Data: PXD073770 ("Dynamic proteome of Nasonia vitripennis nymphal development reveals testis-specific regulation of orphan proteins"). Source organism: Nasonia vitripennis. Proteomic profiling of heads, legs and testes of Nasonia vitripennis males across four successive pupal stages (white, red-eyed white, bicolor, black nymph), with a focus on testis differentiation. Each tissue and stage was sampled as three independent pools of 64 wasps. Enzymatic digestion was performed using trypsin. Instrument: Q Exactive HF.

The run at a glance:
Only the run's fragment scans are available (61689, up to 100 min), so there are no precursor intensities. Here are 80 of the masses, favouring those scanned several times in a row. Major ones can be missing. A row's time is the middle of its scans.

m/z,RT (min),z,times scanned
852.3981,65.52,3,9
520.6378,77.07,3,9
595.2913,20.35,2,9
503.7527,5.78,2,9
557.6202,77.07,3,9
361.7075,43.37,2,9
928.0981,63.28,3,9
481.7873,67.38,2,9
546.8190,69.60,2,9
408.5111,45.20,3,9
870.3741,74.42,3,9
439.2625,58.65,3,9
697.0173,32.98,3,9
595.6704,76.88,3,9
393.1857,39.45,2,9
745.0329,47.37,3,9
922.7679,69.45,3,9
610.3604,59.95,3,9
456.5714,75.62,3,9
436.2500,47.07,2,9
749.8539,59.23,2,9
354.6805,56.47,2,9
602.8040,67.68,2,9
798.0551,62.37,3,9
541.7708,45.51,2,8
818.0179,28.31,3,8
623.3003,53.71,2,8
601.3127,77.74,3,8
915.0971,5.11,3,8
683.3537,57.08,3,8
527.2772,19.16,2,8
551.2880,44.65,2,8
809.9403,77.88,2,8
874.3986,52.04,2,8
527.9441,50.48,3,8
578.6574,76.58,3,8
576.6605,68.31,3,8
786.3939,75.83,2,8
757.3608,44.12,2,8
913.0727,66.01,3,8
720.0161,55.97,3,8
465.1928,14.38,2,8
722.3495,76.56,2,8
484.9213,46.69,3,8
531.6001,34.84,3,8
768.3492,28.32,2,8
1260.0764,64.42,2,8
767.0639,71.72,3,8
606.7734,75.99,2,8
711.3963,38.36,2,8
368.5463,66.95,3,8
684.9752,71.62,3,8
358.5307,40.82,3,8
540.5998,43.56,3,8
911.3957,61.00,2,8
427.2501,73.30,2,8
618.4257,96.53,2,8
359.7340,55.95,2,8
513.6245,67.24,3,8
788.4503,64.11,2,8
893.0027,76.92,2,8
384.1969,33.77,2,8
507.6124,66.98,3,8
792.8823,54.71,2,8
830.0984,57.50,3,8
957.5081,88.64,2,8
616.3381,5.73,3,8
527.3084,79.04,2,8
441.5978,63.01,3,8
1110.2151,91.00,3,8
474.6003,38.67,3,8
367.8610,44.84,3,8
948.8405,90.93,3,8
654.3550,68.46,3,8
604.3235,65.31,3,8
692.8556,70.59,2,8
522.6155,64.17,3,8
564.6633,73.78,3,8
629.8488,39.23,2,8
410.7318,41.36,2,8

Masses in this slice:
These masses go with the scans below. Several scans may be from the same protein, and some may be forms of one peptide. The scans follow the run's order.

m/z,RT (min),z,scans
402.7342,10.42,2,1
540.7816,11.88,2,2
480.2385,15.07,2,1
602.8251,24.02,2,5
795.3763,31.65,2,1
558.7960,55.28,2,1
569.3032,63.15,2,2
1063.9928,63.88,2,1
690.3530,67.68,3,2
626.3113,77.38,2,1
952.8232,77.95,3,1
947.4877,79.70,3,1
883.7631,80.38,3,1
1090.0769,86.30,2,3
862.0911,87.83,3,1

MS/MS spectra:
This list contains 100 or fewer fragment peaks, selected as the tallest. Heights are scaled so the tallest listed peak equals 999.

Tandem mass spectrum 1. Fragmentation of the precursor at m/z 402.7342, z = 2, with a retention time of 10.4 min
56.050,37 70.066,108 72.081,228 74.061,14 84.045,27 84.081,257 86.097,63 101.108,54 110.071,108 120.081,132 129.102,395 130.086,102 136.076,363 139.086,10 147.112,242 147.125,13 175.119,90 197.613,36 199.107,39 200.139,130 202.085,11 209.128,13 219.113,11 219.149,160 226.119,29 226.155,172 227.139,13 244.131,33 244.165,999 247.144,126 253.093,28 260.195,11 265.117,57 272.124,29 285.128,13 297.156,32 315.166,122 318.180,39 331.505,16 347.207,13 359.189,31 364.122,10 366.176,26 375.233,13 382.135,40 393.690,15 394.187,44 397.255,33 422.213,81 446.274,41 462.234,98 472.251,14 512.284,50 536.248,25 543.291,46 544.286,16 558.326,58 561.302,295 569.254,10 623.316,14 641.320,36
Peak identities:
147.112 → y1+ +K
244.165 → y2+ +P
359.189 → y3+ +D
558.326 → y5+ +AK
247.144 → b2+ +VF
318.180 → b3+ +A
446.274 → b4+ +K
561.302 → b5+ +D
129.102 → y1-H2O+
130.086 → y1-NH3+
226.155 → y2-H2O+
227.139 → y2-NH3+
543.291 → b5-H2O+
219.149 → a2+
200.139 → int(AK)
219.113 → int(FA)
315.166 → int(AKD)
347.207 → int(FAK)
462.234 → int(FAKD)
70.066 → Imm-P
72.081 → Imm-V
84.081 → Imm-K-NH3
101.108 → Imm-K
120.081 → Imm-F
First choice: VFAKDPK [confident, 99%]
Protein: Protein transport protein SEC23 (100114786, A0A7M7GDQ9)

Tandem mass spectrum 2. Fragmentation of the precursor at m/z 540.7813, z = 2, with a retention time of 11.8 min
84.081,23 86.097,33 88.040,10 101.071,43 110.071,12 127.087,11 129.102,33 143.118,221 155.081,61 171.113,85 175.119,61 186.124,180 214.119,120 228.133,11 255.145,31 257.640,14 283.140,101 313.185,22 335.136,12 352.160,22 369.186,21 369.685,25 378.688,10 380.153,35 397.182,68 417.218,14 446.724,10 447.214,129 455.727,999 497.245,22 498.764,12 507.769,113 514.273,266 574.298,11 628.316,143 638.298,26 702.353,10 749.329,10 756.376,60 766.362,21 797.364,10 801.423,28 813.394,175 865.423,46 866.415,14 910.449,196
Peak identities:
175.119 → y1+ +R
417.218 → y3+ +NQ
514.273 → y4+ +P
628.316 → y5+ +N
756.376 → y6+ +Q
378.688 → y6++
813.394 → y7+ +G
910.449 → y8+ +P
455.727 → y8++
171.113 → b2+ +AV
497.245 → y4-NH3+
447.214 → y8-NH3++
143.118 → a2+
127.087 → int(PG-CO)
155.081 → int(PG)
283.140 → int(PGQ)
397.182 → int(PGQN)
101.071 → Imm-Q
First choice: AVPGQNPNQR [confident, 99%]
Protein: Protein transport protein SEC23 (100114786, A0A7M7GDQ9)

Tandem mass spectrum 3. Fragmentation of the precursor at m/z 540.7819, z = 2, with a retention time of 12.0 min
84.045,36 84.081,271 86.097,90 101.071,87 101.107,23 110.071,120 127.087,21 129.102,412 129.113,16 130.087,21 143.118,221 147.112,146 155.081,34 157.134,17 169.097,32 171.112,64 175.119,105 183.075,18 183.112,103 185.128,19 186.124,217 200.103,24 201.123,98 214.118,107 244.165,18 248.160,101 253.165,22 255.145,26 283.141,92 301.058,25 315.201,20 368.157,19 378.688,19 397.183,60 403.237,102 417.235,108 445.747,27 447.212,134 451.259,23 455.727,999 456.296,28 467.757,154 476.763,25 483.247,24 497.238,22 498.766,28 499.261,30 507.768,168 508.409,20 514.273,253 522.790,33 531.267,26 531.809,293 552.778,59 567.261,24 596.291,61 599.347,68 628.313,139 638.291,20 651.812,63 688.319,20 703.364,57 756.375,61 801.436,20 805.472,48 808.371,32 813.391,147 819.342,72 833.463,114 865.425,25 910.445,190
The same precursor as scan 2 and at about the same time. Recurring here: scan 2's y1+, y4+, y5+, y6+, y6++, y7+, y8+ and y8++.
Peak identities:
175.119 → y1+ +R
514.273 → y4+ +PNQ
628.313 → y5+ +N
756.375 → y6+ +Q
378.688 → y6++
813.391 → y7+ +G
910.445 → y8+ +P
455.727 → y8++
171.112 → b2+ +AV
497.238 → y4-NH3+
447.212 → y8-NH3++
143.118 → a2+
283.141 → int(PGQ)
397.183 → int(PGQN)
84.045 → Imm-Q-NH3
101.071 → Imm-Q
129.113 → Imm-R
First choice: AVPGQNPNQR [confident, 99%]
Protein: Protein transport protein SEC23 (100114786, A0A7M7GDQ9)

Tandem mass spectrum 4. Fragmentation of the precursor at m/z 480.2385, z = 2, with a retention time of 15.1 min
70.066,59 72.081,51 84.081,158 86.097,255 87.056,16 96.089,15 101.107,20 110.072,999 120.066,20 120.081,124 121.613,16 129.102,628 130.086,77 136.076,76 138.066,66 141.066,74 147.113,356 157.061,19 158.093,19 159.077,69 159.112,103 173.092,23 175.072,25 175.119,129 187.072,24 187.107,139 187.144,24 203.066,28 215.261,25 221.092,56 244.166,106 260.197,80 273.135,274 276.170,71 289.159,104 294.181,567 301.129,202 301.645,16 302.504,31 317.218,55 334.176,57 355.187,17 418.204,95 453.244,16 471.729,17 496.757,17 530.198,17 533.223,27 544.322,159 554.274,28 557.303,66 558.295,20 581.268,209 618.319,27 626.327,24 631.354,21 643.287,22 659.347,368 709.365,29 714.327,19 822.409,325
Peak identities:
175.119 → y1+ +R
544.322 → y5+
659.347 → y6+ +D
822.409 → y7+ +Y
301.129 → b2+ +HY
530.198 → b4+ +DN
643.287 → b5+ +L
714.327 → b6+ +A
158.093 → y1-NH3+
273.135 → a2+
471.729 → precursor-NH3++
86.097 → Imm-L/I
87.056 → Imm-N
110.072 → Imm-H
136.076 → Imm-Y
First choice: HYDNLAAR [confident, 99%]
Protein: Protein transport protein SEC23 (100114786, A0A7M7GDQ9)
Likely co-fragmented peptide: DSKDSPVKYEGGR/3 at m/z 479.90, with b2+ 203.066, y4+ 418.204, b5+ 533.223, y5+ 581.268, y6+ 709.365

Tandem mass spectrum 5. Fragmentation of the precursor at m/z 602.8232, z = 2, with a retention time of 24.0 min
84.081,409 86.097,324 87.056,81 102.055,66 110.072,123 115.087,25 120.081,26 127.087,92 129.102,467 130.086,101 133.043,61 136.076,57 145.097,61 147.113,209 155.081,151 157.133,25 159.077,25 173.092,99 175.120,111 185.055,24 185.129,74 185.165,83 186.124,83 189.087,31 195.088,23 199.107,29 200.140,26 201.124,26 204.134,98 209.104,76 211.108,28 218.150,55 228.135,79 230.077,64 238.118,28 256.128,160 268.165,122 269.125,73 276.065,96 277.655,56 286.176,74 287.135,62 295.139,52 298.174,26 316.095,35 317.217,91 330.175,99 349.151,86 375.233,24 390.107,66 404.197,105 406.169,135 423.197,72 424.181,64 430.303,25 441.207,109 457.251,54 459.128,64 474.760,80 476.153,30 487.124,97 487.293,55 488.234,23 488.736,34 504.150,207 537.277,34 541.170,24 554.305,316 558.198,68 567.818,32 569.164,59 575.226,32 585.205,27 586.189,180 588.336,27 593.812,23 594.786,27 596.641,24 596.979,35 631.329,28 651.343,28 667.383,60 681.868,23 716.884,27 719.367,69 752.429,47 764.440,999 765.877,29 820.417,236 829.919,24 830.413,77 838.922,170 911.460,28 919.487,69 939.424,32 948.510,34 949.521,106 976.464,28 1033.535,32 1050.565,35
Peak identities:
175.120 → y1+ +R
457.251 → y4+ +PAN
554.305 → y5+ +P
667.383 → y6+ +L
764.440 → y7+ +P
949.521 → y9+ +GQ
1050.565 → y10+ +T
155.081 → b2+ +GP
256.128 → b3+ +T
441.207 → b5+ +GQ
651.343 → b7+ +PL
537.277 → y5-NH3+
1033.535 → y10-NH3+
238.118 → b3-H2O+
295.139 → b4-H2O+
423.197 → b5-H2O+
424.181 → b5-NH3+
127.087 → a2+
228.135 → a3+
593.812 → precursor-H2O++
269.125 → int(TGQ-H2O)
287.135 → int(TGQ)
86.097 → Imm-L/I
87.056 → Imm-N
First choice: GPTGQPLPPANR [confident, 99%]
Protein: Protein transport protein SEC23 (100114786, A0A7M7GDQ9)

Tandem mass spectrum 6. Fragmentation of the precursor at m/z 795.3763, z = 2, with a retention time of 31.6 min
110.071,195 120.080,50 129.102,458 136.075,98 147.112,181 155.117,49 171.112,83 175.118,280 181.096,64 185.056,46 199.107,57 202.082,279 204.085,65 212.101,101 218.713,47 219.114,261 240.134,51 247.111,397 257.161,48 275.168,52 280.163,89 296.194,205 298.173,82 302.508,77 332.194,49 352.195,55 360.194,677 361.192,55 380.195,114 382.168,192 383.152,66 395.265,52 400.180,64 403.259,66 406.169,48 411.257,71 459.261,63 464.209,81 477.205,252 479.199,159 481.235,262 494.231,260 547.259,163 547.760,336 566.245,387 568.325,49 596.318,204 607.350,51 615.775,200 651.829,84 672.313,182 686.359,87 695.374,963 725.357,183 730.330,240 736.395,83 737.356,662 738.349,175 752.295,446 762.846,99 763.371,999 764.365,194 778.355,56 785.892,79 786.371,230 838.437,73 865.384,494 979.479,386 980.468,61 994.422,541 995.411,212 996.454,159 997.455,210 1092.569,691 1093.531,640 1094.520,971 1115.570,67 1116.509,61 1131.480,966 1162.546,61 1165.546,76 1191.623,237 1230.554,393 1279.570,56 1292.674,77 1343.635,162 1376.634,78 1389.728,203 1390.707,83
Peak identities:
175.118 → y1+ +R
479.199 → y4+ +GC[+57.0215]S
752.295 → y7+ +GSE
865.384 → y8+ +L
994.422 → y9+ +E
1131.480 → y10+ +H
566.245 → y10++
1230.554 → y11+ +V
615.775 → y11++
1343.635 → y12+ +L
672.313 → y12++
247.111 → b2+ +M[+15.9949]V
360.194 → b3+ +L
459.261 → b4+ +V
596.318 → b5+ +H
725.357 → b6+ +E
838.437 → b7+ +L
296.194 → b3-CH4SO+
395.265 → b4-CH4SO+
1093.531 → b10-H2O+
219.114 → a2+
332.194 → a3+
568.325 → a5+
763.371 → precursor-CH4SO++
786.371 → precursor-H2O++
110.071 → Imm-H
First choice: M[+15.9949]VLVHELGSEGC[+57.0215]SR [confident, 99%]
Protein: Protein transport protein SEC23 (100114786, A0A7M7GDQ9)

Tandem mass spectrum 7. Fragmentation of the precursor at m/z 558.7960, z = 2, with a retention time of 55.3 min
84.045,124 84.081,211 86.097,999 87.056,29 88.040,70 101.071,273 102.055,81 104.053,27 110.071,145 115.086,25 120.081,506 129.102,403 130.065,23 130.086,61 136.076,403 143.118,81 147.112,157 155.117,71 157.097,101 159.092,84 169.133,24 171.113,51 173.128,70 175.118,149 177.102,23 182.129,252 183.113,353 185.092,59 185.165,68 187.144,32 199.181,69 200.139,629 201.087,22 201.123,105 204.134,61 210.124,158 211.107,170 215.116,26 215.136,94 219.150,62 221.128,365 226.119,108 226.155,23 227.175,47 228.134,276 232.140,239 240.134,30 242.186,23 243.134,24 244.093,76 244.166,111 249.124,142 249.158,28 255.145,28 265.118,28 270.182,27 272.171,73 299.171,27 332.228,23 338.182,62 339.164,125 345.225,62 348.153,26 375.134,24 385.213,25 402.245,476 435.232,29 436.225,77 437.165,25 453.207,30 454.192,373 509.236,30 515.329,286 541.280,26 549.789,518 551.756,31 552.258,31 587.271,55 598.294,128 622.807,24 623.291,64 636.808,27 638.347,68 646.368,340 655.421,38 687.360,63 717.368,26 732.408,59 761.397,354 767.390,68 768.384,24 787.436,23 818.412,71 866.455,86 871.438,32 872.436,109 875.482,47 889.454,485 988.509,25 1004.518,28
Peak identities:
175.118 → y1+ +R
232.140 → y2+ +G
345.225 → y3+ +I
402.245 → y4+ +G
515.329 → y5+ +L
646.368 → y6+ +M
761.397 → y7+ +D
889.454 → y8+ +Q
228.134 → b2+ +QV
215.116 → y2-NH3+
871.438 → y8-H2O+
872.436 → y8-NH3+
436.225 → y8-H2O++
210.124 → b2-H2O+
211.107 → b2-NH3+
338.182 → b3-H2O+
339.164 → b3-NH3+
453.207 → b4-H2O+
454.192 → b4-NH3+
101.071 → a1+
200.139 → a2+
549.789 → precursor-H2O++
143.118 → int(LG-CO)
171.113 → int(LG)
244.093 → int(QD)
375.134 → int(QDM)
84.045 → Imm-Q-NH3
86.097 → Imm-L/I
88.040 → Imm-D
104.053 → Imm-M
First choice: QVQDMLGIGR [confident, 99%]
Protein: Protein transport protein SEC23 (100114786, A0A7M7GDQ9)

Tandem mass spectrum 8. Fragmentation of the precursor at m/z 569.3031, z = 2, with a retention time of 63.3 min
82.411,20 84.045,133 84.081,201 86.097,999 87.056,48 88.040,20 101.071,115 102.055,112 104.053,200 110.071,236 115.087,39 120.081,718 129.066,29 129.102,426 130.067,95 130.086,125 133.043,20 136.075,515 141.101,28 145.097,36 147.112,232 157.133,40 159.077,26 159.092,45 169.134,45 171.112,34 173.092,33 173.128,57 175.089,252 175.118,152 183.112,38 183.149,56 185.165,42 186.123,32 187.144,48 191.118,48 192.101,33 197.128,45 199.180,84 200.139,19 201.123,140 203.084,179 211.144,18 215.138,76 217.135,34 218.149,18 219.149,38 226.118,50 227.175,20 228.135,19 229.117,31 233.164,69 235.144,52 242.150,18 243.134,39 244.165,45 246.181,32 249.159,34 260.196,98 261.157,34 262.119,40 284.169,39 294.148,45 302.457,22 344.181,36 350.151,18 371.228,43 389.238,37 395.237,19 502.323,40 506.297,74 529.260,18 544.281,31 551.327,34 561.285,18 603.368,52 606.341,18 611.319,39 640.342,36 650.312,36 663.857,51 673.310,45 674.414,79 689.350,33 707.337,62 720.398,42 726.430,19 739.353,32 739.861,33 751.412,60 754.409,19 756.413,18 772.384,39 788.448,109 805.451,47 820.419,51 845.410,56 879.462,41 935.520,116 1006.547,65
Peak identities:
147.112 → y1+ +K
260.196 → y2+ +I
389.238 → y3+ +E
502.323 → y4+ +L
603.368 → y5+ +T
788.448 → y7+ +NA
935.520 → y8+ +F
1006.547 → y9+ +A
203.084 → b2+ +MA
350.151 → b3+ +F
129.102 → y1-H2O+
130.086 → y1-NH3+
371.228 → y3-H2O+
175.089 → a2+
145.097 → int(AT-CO)
173.092 → int(AT)
187.144 → int(TL-CO)
197.128 → int(TL-H2O)
215.138 → int(TL)
243.134 → int(LE)
262.119 → int(FN)
344.181 → int(TLE)
84.045 → Imm-E-H2O
84.081 → Imm-K-NH3
86.097 → Imm-L/I
87.056 → Imm-N
102.055 → Imm-E
104.053 → Imm-M
120.081 → Imm-F
First choice: MAFNATLEIK [confident, 99%]
Protein: Protein transport protein SEC23 (100114786, A0A7M7GDQ9)

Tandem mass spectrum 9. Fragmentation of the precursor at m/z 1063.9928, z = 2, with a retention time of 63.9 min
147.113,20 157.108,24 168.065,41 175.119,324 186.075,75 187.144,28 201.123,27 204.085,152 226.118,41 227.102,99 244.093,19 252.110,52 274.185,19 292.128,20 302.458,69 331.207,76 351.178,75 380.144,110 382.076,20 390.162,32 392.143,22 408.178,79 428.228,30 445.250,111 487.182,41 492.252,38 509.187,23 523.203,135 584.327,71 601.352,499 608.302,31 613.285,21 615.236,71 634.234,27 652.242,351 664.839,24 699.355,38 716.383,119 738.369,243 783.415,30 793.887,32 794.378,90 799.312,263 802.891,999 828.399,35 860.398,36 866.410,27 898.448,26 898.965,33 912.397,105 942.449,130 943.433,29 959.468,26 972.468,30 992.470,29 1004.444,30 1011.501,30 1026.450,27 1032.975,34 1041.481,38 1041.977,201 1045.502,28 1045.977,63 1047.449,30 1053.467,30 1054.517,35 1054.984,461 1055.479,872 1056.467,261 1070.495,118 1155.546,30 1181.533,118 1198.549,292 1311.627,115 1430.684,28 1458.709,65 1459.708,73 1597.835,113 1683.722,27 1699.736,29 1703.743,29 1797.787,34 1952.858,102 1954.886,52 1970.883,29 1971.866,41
Peak identities:
175.119 → y1+ +R
274.185 → y2+ +V
331.207 → y3+ +G
445.250 → y4+ +N
601.352 → y5+ +R
716.383 → y6+ +D
959.468 → y8+ +NE
608.302 → y10++ +QQ
664.839 → y11++ +I
738.369 → y12++ +F
802.891 → y13++ +E
860.398 → y14++ +D
992.470 → y16++ +TY
408.178 → b3+ +[+42.0106]-TTY
523.203 → b4+ +D
652.242 → b5+ +E
799.312 → b6+ +F
912.397 → b7+ +I
1952.858 → b16+
157.108 → y1-H2O+
428.228 → y4-NH3+
584.327 → y5-NH3+
699.355 → y6-NH3+
828.399 → y7-NH3+
942.449 → y8-NH3+
1070.495 → y9-NH3+
1198.549 → y10-NH3+
1311.627 → y11-NH3+
1458.709 → y12-NH3+
793.887 → y13-H2O++
794.378 → y13-NH3++
227.102 → b2-H2O+
390.162 → b3-H2O+
634.234 → b5-H2O+
1054.984 → precursor-H2O++
1055.479 → precursor-NH3++
244.093 → int(NE)
380.144 → int(TYD)
392.143 → int(DEF)
509.187 → int(TYDE)
1459.708 → y12-NH3+ 13C
First choice: [+42.0106]-TTYDEFIQQNEDRNGVR [confident, 99%]
Protein: Protein transport protein SEC23 (100114786, A0A7M7GDQ9)

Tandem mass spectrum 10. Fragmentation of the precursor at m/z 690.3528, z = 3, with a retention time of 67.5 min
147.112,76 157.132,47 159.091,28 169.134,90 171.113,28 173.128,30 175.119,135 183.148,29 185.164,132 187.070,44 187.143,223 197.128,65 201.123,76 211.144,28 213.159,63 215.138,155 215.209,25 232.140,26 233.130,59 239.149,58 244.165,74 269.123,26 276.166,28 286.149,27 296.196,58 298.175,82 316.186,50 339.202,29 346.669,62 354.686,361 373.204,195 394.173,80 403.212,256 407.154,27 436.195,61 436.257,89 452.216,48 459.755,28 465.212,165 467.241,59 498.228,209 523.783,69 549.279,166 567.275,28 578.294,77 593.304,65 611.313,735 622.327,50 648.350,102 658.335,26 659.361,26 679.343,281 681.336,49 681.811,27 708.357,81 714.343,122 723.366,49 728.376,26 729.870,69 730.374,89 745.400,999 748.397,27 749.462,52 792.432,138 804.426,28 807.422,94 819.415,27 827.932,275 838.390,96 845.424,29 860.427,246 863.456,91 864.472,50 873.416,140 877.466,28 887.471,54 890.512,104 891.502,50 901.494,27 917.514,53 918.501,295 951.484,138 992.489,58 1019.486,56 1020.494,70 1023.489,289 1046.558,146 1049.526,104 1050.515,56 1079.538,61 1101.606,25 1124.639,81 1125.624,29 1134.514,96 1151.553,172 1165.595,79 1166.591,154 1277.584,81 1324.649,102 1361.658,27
Peak identities:
175.119 → y1+ +R
276.166 → y2+ +T
436.195 → y3+ +C[+57.0215]
549.279 → y4+ +L
648.350 → y5+ +V
745.400 → y6+ +P
373.204 → y6++
860.427 → y7+ +D
1023.489 → y8+ +Y
1151.553 → y9+ +Q
729.870 → y12++ +PPI
286.149 → b2+ +ER
498.228 → b4+ +PD
611.313 → b5+ +L
354.686 → b6++ +P
403.212 → b7++ +P
918.501 → b8+ +I
459.755 → b8++
1046.558 → b9+ +Q
523.783 → b9++
1324.649 → b11+ +YD
728.376 → y6-NH3+
1134.514 → y9-NH3+
567.275 → y9-H2O++
269.123 → b2-NH3+
593.304 → b5-H2O+
890.512 → a8+
169.134 → int(PV-CO)
183.148 → int(LP-CO)
185.164 → int(VL-CO)
197.128 → int(PV)
211.144 → int(LP)
213.159 → int(VL)
339.202 → int(PIQ)
407.154 → int(QYD)
436.257 → int(PPIQ)
714.343 → int(PPIQYD)
730.374 → y12++ 13C
First choice: ERPDLPPIQYDPVLC[+57.0215]TR [confident, 99%]
Protein: Protein transport protein SEC23 (100114786, A0A7M7GDQ9)

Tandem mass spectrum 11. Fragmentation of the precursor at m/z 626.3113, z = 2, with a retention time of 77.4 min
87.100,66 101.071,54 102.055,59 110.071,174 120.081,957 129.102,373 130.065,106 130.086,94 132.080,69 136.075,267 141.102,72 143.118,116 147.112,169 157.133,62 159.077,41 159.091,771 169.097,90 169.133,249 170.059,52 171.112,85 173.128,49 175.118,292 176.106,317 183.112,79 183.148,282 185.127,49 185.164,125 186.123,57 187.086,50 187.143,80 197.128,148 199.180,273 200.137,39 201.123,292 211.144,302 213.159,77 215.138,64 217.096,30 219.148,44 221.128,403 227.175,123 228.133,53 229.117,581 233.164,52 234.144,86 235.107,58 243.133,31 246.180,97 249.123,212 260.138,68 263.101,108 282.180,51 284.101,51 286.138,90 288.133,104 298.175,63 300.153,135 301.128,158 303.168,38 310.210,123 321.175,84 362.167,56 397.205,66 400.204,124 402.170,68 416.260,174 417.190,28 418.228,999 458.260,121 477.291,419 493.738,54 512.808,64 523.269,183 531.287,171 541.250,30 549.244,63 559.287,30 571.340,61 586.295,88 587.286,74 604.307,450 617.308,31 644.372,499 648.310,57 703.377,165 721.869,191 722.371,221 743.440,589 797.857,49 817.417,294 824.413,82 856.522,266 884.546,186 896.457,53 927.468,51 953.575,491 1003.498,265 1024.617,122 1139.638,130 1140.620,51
Peak identities:
147.112 → y1+ +K
234.144 → y2+ +S
321.175 → y3+ +S
418.228 → y4+ +P
604.307 → y5+ +W
703.377 → y6+ +V
817.417 → y7+ +N
1003.498 → y8+ +W
249.123 → b2+ +FT
549.244 → b4+ +WN
648.310 → b5+ +V
129.102 → y1-H2O+
130.086 → y1-NH3+
303.168 → y3-H2O+
586.295 → y5-H2O+
587.286 → y5-NH3+
400.204 → y7-H2O++
493.738 → y8-NH3++
417.190 → b3-H2O+
221.128 → a2+
617.308 → precursor-H2O++
120.081 → Imm-F
159.091 → Imm-W
First choice: FTWNVWPSSK [confident, 99%]
Protein: Protein transport protein SEC23 (100114786, A0A7M7GDQ9)
Likely co-fragmented peptide: IDAPLVLDQLR/2 at m/z 626.87, with y1+ 175.118, b2+ 229.117, b3+ 300.153, b4+ 397.205, y3+ 416.260, y4+ 531.287, y5+ 644.372, y6+ 743.440, y7+ 856.522, y8+ 953.575, y9+ 1024.617, y10+ 1139.638

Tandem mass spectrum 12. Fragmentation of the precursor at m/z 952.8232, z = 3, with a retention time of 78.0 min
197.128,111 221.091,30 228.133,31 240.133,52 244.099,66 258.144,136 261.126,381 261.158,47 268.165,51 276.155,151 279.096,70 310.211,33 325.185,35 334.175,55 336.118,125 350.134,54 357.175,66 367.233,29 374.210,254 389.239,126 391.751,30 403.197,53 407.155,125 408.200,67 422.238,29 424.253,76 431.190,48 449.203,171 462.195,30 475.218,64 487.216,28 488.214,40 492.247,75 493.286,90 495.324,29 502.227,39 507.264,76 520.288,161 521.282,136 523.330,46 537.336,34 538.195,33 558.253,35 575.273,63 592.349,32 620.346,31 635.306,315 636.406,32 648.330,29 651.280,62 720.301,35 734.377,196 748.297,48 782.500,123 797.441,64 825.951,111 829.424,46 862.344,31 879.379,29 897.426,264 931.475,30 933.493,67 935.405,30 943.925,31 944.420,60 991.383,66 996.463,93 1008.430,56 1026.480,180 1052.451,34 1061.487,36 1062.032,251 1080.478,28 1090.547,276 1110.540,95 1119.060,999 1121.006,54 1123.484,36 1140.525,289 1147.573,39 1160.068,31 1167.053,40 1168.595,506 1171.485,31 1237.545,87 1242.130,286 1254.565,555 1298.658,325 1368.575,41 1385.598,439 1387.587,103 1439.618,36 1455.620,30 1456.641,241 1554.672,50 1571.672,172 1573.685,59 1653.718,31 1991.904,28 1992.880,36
Peak identities:
782.500 → y6+
391.751 → y6++
797.441 → y14++
825.951 → y15++ +G
933.493 → y17++ +SQ
1062.032 → y19++ +PC[+57.0215]
1090.547 → y20++ +G
1119.060 → y21++ +G
1168.595 → y22++ +V
1242.130 → y23++ +F
1298.658 → y24++ +L
261.126 → b2+ +IM[+15.9949]
374.210 → b3+ +L
521.282 → b4+ +F
620.346 → b5+ +V
734.377 → b7+ +GG
1110.540 → y21-NH3++
1160.068 → y22-NH3++
197.128 → b2-CH4SO+
310.211 → b3-CH4SO+
493.286 → a4+
592.349 → a5+
507.264 → int(M[+15.9949]LFV)
First choice: IM[+15.9949]LFVGGPC[+57.0215]SQGPGQVVTDDLRQPIR [fairly confident, 90%]
Protein: Protein transport protein SEC23 (100114786, A0A7M7GDQ9)

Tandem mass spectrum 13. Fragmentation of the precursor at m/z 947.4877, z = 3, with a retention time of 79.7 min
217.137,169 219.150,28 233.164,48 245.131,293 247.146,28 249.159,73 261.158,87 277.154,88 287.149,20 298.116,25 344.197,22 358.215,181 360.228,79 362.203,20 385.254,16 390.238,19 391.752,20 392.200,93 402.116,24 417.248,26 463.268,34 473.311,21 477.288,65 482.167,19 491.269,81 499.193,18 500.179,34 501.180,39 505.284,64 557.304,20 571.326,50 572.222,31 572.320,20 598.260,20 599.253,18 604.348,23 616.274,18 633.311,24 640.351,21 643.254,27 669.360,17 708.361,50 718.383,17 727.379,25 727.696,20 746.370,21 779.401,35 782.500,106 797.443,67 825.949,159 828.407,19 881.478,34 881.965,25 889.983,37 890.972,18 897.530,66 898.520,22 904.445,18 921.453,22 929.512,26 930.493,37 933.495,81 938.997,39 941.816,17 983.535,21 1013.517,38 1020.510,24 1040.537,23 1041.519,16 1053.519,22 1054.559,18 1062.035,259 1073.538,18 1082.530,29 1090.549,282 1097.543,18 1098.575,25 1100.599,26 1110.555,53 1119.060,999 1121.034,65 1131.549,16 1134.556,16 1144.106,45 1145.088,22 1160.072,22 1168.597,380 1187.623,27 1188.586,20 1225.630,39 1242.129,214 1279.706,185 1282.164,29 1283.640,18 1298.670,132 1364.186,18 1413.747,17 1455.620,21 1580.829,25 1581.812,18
Relative to scan 12, the neutral mass is about 16.01 Da lighter. Shared peaks include scan 12's y15++, y17++, y19++, y20++, y21++, y22++, y23++ and y24++. Shifted by that mass: scan 12's b4+ to 505.284, b5+ to 604.348.
Peak identities:
385.254 → y3+ +PIR
782.500 → y6+ +LRQ
391.752 → y6++
897.530 → y7+ +D
557.304 → y9++ +TD
797.443 → y14++
825.949 → y15++ +G
889.983 → y16++ +Q
933.495 → y17++ +S
1013.517 → y18++ +C[+57.0215]
1062.035 → y19++ +P
1090.549 → y20++ +G
1119.060 → y21++ +G
1168.597 → y22++ +V
1242.129 → y23++ +F
1298.670 → y24++ +L
1364.186 → y25++ +M
245.131 → b2+ +IM
358.215 → b3+ +L
505.284 → b4+ +F
604.348 → b5+ +V
881.478 → y16-NH3++
1053.519 → y19-NH3++
1110.555 → y21-NH3++
1160.072 → y22-NH3++
217.137 → a2+
477.288 → a4+
941.816 → precursor-NH3+++
219.150 → int(FV-CO)
233.164 → int(LF-CO)
247.146 → int(FV)
261.158 → int(LF)
360.228 → int(LFV)
392.200 → int(MLF)
417.248 → int(LFVG)
491.269 → int(MLFV)
First choice: IMLFVGGPC[+57.0215]SQGPGQVVTDDLRQPIR [confident, 99%]
Protein: Protein transport protein SEC23 (100114786, A0A7M7GDQ9)

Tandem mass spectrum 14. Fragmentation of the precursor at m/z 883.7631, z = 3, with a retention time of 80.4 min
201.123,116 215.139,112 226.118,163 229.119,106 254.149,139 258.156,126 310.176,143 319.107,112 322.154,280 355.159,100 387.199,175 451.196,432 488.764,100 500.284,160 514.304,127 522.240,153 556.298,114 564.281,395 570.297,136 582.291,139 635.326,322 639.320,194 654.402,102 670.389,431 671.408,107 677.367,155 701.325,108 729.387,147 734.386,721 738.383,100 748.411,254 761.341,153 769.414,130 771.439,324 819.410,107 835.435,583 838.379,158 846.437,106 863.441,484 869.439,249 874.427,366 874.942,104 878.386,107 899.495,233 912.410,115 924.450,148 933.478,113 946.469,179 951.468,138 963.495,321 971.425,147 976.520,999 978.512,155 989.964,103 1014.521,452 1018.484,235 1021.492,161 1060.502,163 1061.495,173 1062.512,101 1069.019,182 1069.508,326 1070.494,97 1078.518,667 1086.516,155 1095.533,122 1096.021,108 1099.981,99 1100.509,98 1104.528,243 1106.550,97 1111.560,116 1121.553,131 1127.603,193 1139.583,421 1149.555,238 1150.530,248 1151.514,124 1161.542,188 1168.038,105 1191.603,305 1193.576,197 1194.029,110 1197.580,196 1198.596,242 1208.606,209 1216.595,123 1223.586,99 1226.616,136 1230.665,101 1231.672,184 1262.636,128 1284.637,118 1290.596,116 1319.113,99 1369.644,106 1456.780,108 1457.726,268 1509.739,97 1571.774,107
Peak identities:
322.154 → y2+ +M[+15.9949]R
451.196 → y3+ +E
564.281 → y4+ +L
677.367 → y5+ +L
734.386 → y6+ +G
835.435 → y7+ +T
963.495 → y8+ +Q
1078.518 → y9+ +D
1191.603 → y10+ +L
1262.636 → y11+ +A
522.240 → b6+
635.326 → b7+ +I
748.411 → b8+ +I
863.441 → b9+ +D
976.520 → b10+ +I
488.764 → b10++
1139.583 → b11+ +Y
570.297 → b11++
1226.616 → b12+ +S
258.156 → y2-CH4SO+
387.199 → y3-CH4SO+
500.284 → y4-CH4SO+
670.389 → y6-CH4SO+
771.439 → y7-CH4SO+
899.495 → y8-CH4SO+
946.469 → y8-NH3+
1014.521 → y9-CH4SO+
1060.502 → y9-H2O+
1061.495 → y9-NH3+
1127.603 → y10-CH4SO+
1208.606 → b12-H2O+
201.123 → int(ID-CO)
229.119 → int(ID)
319.107 → int(SC[+57.0215]A)
First choice: AAANGHIIDIYSC[+57.0215]ALDQTGLLEM[+15.9949]R picked at isotope +1 [confident, 99%]
Protein: Protein transport protein SEC23 (100114786, A0A7M7GDQ9)

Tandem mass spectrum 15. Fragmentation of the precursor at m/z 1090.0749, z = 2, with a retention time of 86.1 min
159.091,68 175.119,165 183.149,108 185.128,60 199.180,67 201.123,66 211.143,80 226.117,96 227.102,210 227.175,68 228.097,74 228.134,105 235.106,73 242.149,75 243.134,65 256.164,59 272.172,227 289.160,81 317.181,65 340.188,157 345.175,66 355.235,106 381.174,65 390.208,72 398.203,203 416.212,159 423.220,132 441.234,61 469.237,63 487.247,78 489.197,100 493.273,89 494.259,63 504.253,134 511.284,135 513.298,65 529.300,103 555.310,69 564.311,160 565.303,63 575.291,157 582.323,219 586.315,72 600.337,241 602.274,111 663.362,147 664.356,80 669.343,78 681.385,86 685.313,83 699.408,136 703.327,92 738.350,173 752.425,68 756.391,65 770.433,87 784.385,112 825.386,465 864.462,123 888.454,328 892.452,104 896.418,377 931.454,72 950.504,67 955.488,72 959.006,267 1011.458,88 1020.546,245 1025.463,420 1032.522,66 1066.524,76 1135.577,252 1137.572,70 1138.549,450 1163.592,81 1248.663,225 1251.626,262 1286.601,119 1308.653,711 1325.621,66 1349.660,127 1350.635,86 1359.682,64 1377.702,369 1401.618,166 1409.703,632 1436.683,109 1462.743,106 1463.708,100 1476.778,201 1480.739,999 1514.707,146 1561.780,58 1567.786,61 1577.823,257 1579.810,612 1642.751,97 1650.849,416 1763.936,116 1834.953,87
Peak identities:
175.119 → y1+ +R
289.160 → y3+ +GG
390.208 → y4+ +T
504.253 → y5+ +N
575.291 → y6+ +A
738.350 → y7+ +Y
825.386 → y8+ +S
896.418 → y9+ +A
1025.463 → y10+ +E
1138.549 → y11+ +L
1251.626 → y12+ +L
1308.653 → y13+ +G
1409.703 → y14+ +T
1480.739 → y15+ +A
1579.810 → y16+ +V
1650.849 → y17+ +A
1763.936 → y18+ +L
1834.953 → y19+ +A
345.175 → b4+
416.212 → b5+ +A
529.300 → b6+ +L
600.337 → b7+ +A
699.408 → b8+ +V
770.433 → b9+ +A
1462.743 → y15-H2O+
1463.708 → y15-NH3+
1561.780 → y16-H2O+
959.006 → y20-NH3++
228.097 → b3-H2O+
398.203 → b5-H2O+
511.284 → b6-H2O+
582.323 → b7-H2O+
681.385 → b8-H2O+
752.425 → b9-H2O+
317.181 → a4+
185.128 → int(AL)
199.180 → int(LL-CO)
227.175 → int(LL)
228.134 → int(GVA)
235.106 → int(YA)
242.149 → int(AVA)
243.134 → int(LE)
256.164 → int(ALA)
355.235 → int(VALA)
First choice: STGVALAVATGLLEASYANTGGR [confident, 99%]
Protein: Protein transport protein SEC23 (100114786, A0A7M7GDQ9)

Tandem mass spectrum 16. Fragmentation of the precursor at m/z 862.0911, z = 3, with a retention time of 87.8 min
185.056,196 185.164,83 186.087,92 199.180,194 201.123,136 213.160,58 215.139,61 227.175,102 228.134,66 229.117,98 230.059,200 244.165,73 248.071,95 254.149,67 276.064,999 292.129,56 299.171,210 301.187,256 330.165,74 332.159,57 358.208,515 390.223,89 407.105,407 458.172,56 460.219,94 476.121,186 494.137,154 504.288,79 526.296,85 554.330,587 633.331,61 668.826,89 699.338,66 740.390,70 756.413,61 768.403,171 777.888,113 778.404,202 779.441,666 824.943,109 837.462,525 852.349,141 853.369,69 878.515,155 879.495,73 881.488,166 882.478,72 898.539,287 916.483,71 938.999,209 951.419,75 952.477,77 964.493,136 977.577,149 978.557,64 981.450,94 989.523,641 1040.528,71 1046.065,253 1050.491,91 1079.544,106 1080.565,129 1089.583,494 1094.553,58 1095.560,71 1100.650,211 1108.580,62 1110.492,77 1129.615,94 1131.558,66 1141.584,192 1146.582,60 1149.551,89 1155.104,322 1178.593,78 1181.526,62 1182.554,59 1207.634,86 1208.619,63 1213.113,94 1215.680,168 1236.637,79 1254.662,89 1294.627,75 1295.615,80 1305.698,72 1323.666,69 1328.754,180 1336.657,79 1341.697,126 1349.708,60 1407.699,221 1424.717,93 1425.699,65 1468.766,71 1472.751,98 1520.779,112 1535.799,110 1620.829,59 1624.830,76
Peak identities:
301.187 → y3+ +PGK
358.208 → y4+ +G
554.330 → y6+ +PV
837.462 → y8+ +PW
1108.580 → y10+ +RD
1236.637 → y11+ +Q
1535.799 → y14+ +GEL
768.403 → y14++
824.943 → y15++ +L
881.488 → y16++ +L
938.999 → y17++ +D
989.523 → y18++ +T
1046.065 → y19++ +L
1089.583 → y20++ +S
1155.104 → y21++ +M
276.064 → b2+ +C[+57.0215]D
407.105 → b3+ +M
494.137 → b4+ +S
1080.565 → y20-H2O++
1146.582 → y21-NH3++
1182.554 → b21-NH3++
248.071 → a2+
199.180 → int(LL-CO)
201.123 → int(SL)
215.139 → int(LT)
227.175 → int(LL)
229.117 → int(DL)
254.149 → int(PVG)
330.165 → int(LTD)
First choice: C[+57.0215]DMSLTDLLGELQRDPWPVGPGK [confident, 99%]
Protein: Protein transport protein SEC23 (100114786, A0A7M7GDQ9)

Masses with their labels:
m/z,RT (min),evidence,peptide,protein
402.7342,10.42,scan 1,VFAKDPK,Protein transport protein SEC23 (A0A7M7GDQ9)
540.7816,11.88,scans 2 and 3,AVPGQNPNQR,Protein transport protein SEC23 (A0A7M7GDQ9)
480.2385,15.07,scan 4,HYDNLAAR,Protein transport protein SEC23 (A0A7M7GDQ9)
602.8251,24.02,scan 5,GPTGQPLPPANR,Protein transport protein SEC23 (A0A7M7GDQ9)
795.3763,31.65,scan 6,M[+15.9949]VLVHELGSEGC[+57.0215]SR,Protein transport protein SEC23 (A0A7M7GDQ9)
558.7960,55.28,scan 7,QVQDMLGIGR,Protein transport protein SEC23 (A0A7M7GDQ9)
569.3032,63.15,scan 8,MAFNATLEIK,Protein transport protein SEC23 (A0A7M7GDQ9)
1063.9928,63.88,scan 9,[+42.0106]-TTYDEFIQQNEDRNGVR,Protein transport protein SEC23 (A0A7M7GDQ9)
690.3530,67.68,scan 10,ERPDLPPIQYDPVLC[+57.0215]TR,Protein transport protein SEC23 (A0A7M7GDQ9)
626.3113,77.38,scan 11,FTWNVWPSSK,Protein transport protein SEC23 (A0A7M7GDQ9)
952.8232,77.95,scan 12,IM[+15.9949]LFVGGPC[+57.0215]SQGPGQVVTDDLRQPIR,Protein transport protein SEC23 (A0A7M7GDQ9)
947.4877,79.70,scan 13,IMLFVGGPC[+57.0215]SQGPGQVVTDDLRQPIR,Protein transport protein SEC23 (A0A7M7GDQ9)
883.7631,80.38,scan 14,AAANGHIIDIYSC[+57.0215]ALDQTGLLEM[+15.9949]R picked at isotope +1,Protein transport protein SEC23 (A0A7M7GDQ9)
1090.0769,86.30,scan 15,STGVALAVATGLLEASYANTGGR,Protein transport protein SEC23 (A0A7M7GDQ9)
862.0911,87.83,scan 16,C[+57.0215]DMSLTDLLGELQRDPWPVGPGK,Protein transport protein SEC23 (A0A7M7GDQ9)

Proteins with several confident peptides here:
- Scans 1, 2, 3, 4, 5, 6, 7, 8, 9, 10, 11, 12, 13, 14, 15 and 16: 14 peptides of Protein transport protein SEC23 (100114786, A0A7M7GDQ9). These scans cover residues 2-28, 47-63, 172-185, 199-230, 238-260, 265-313, 332-363, 391-397 and 402-411 of its 773 residues.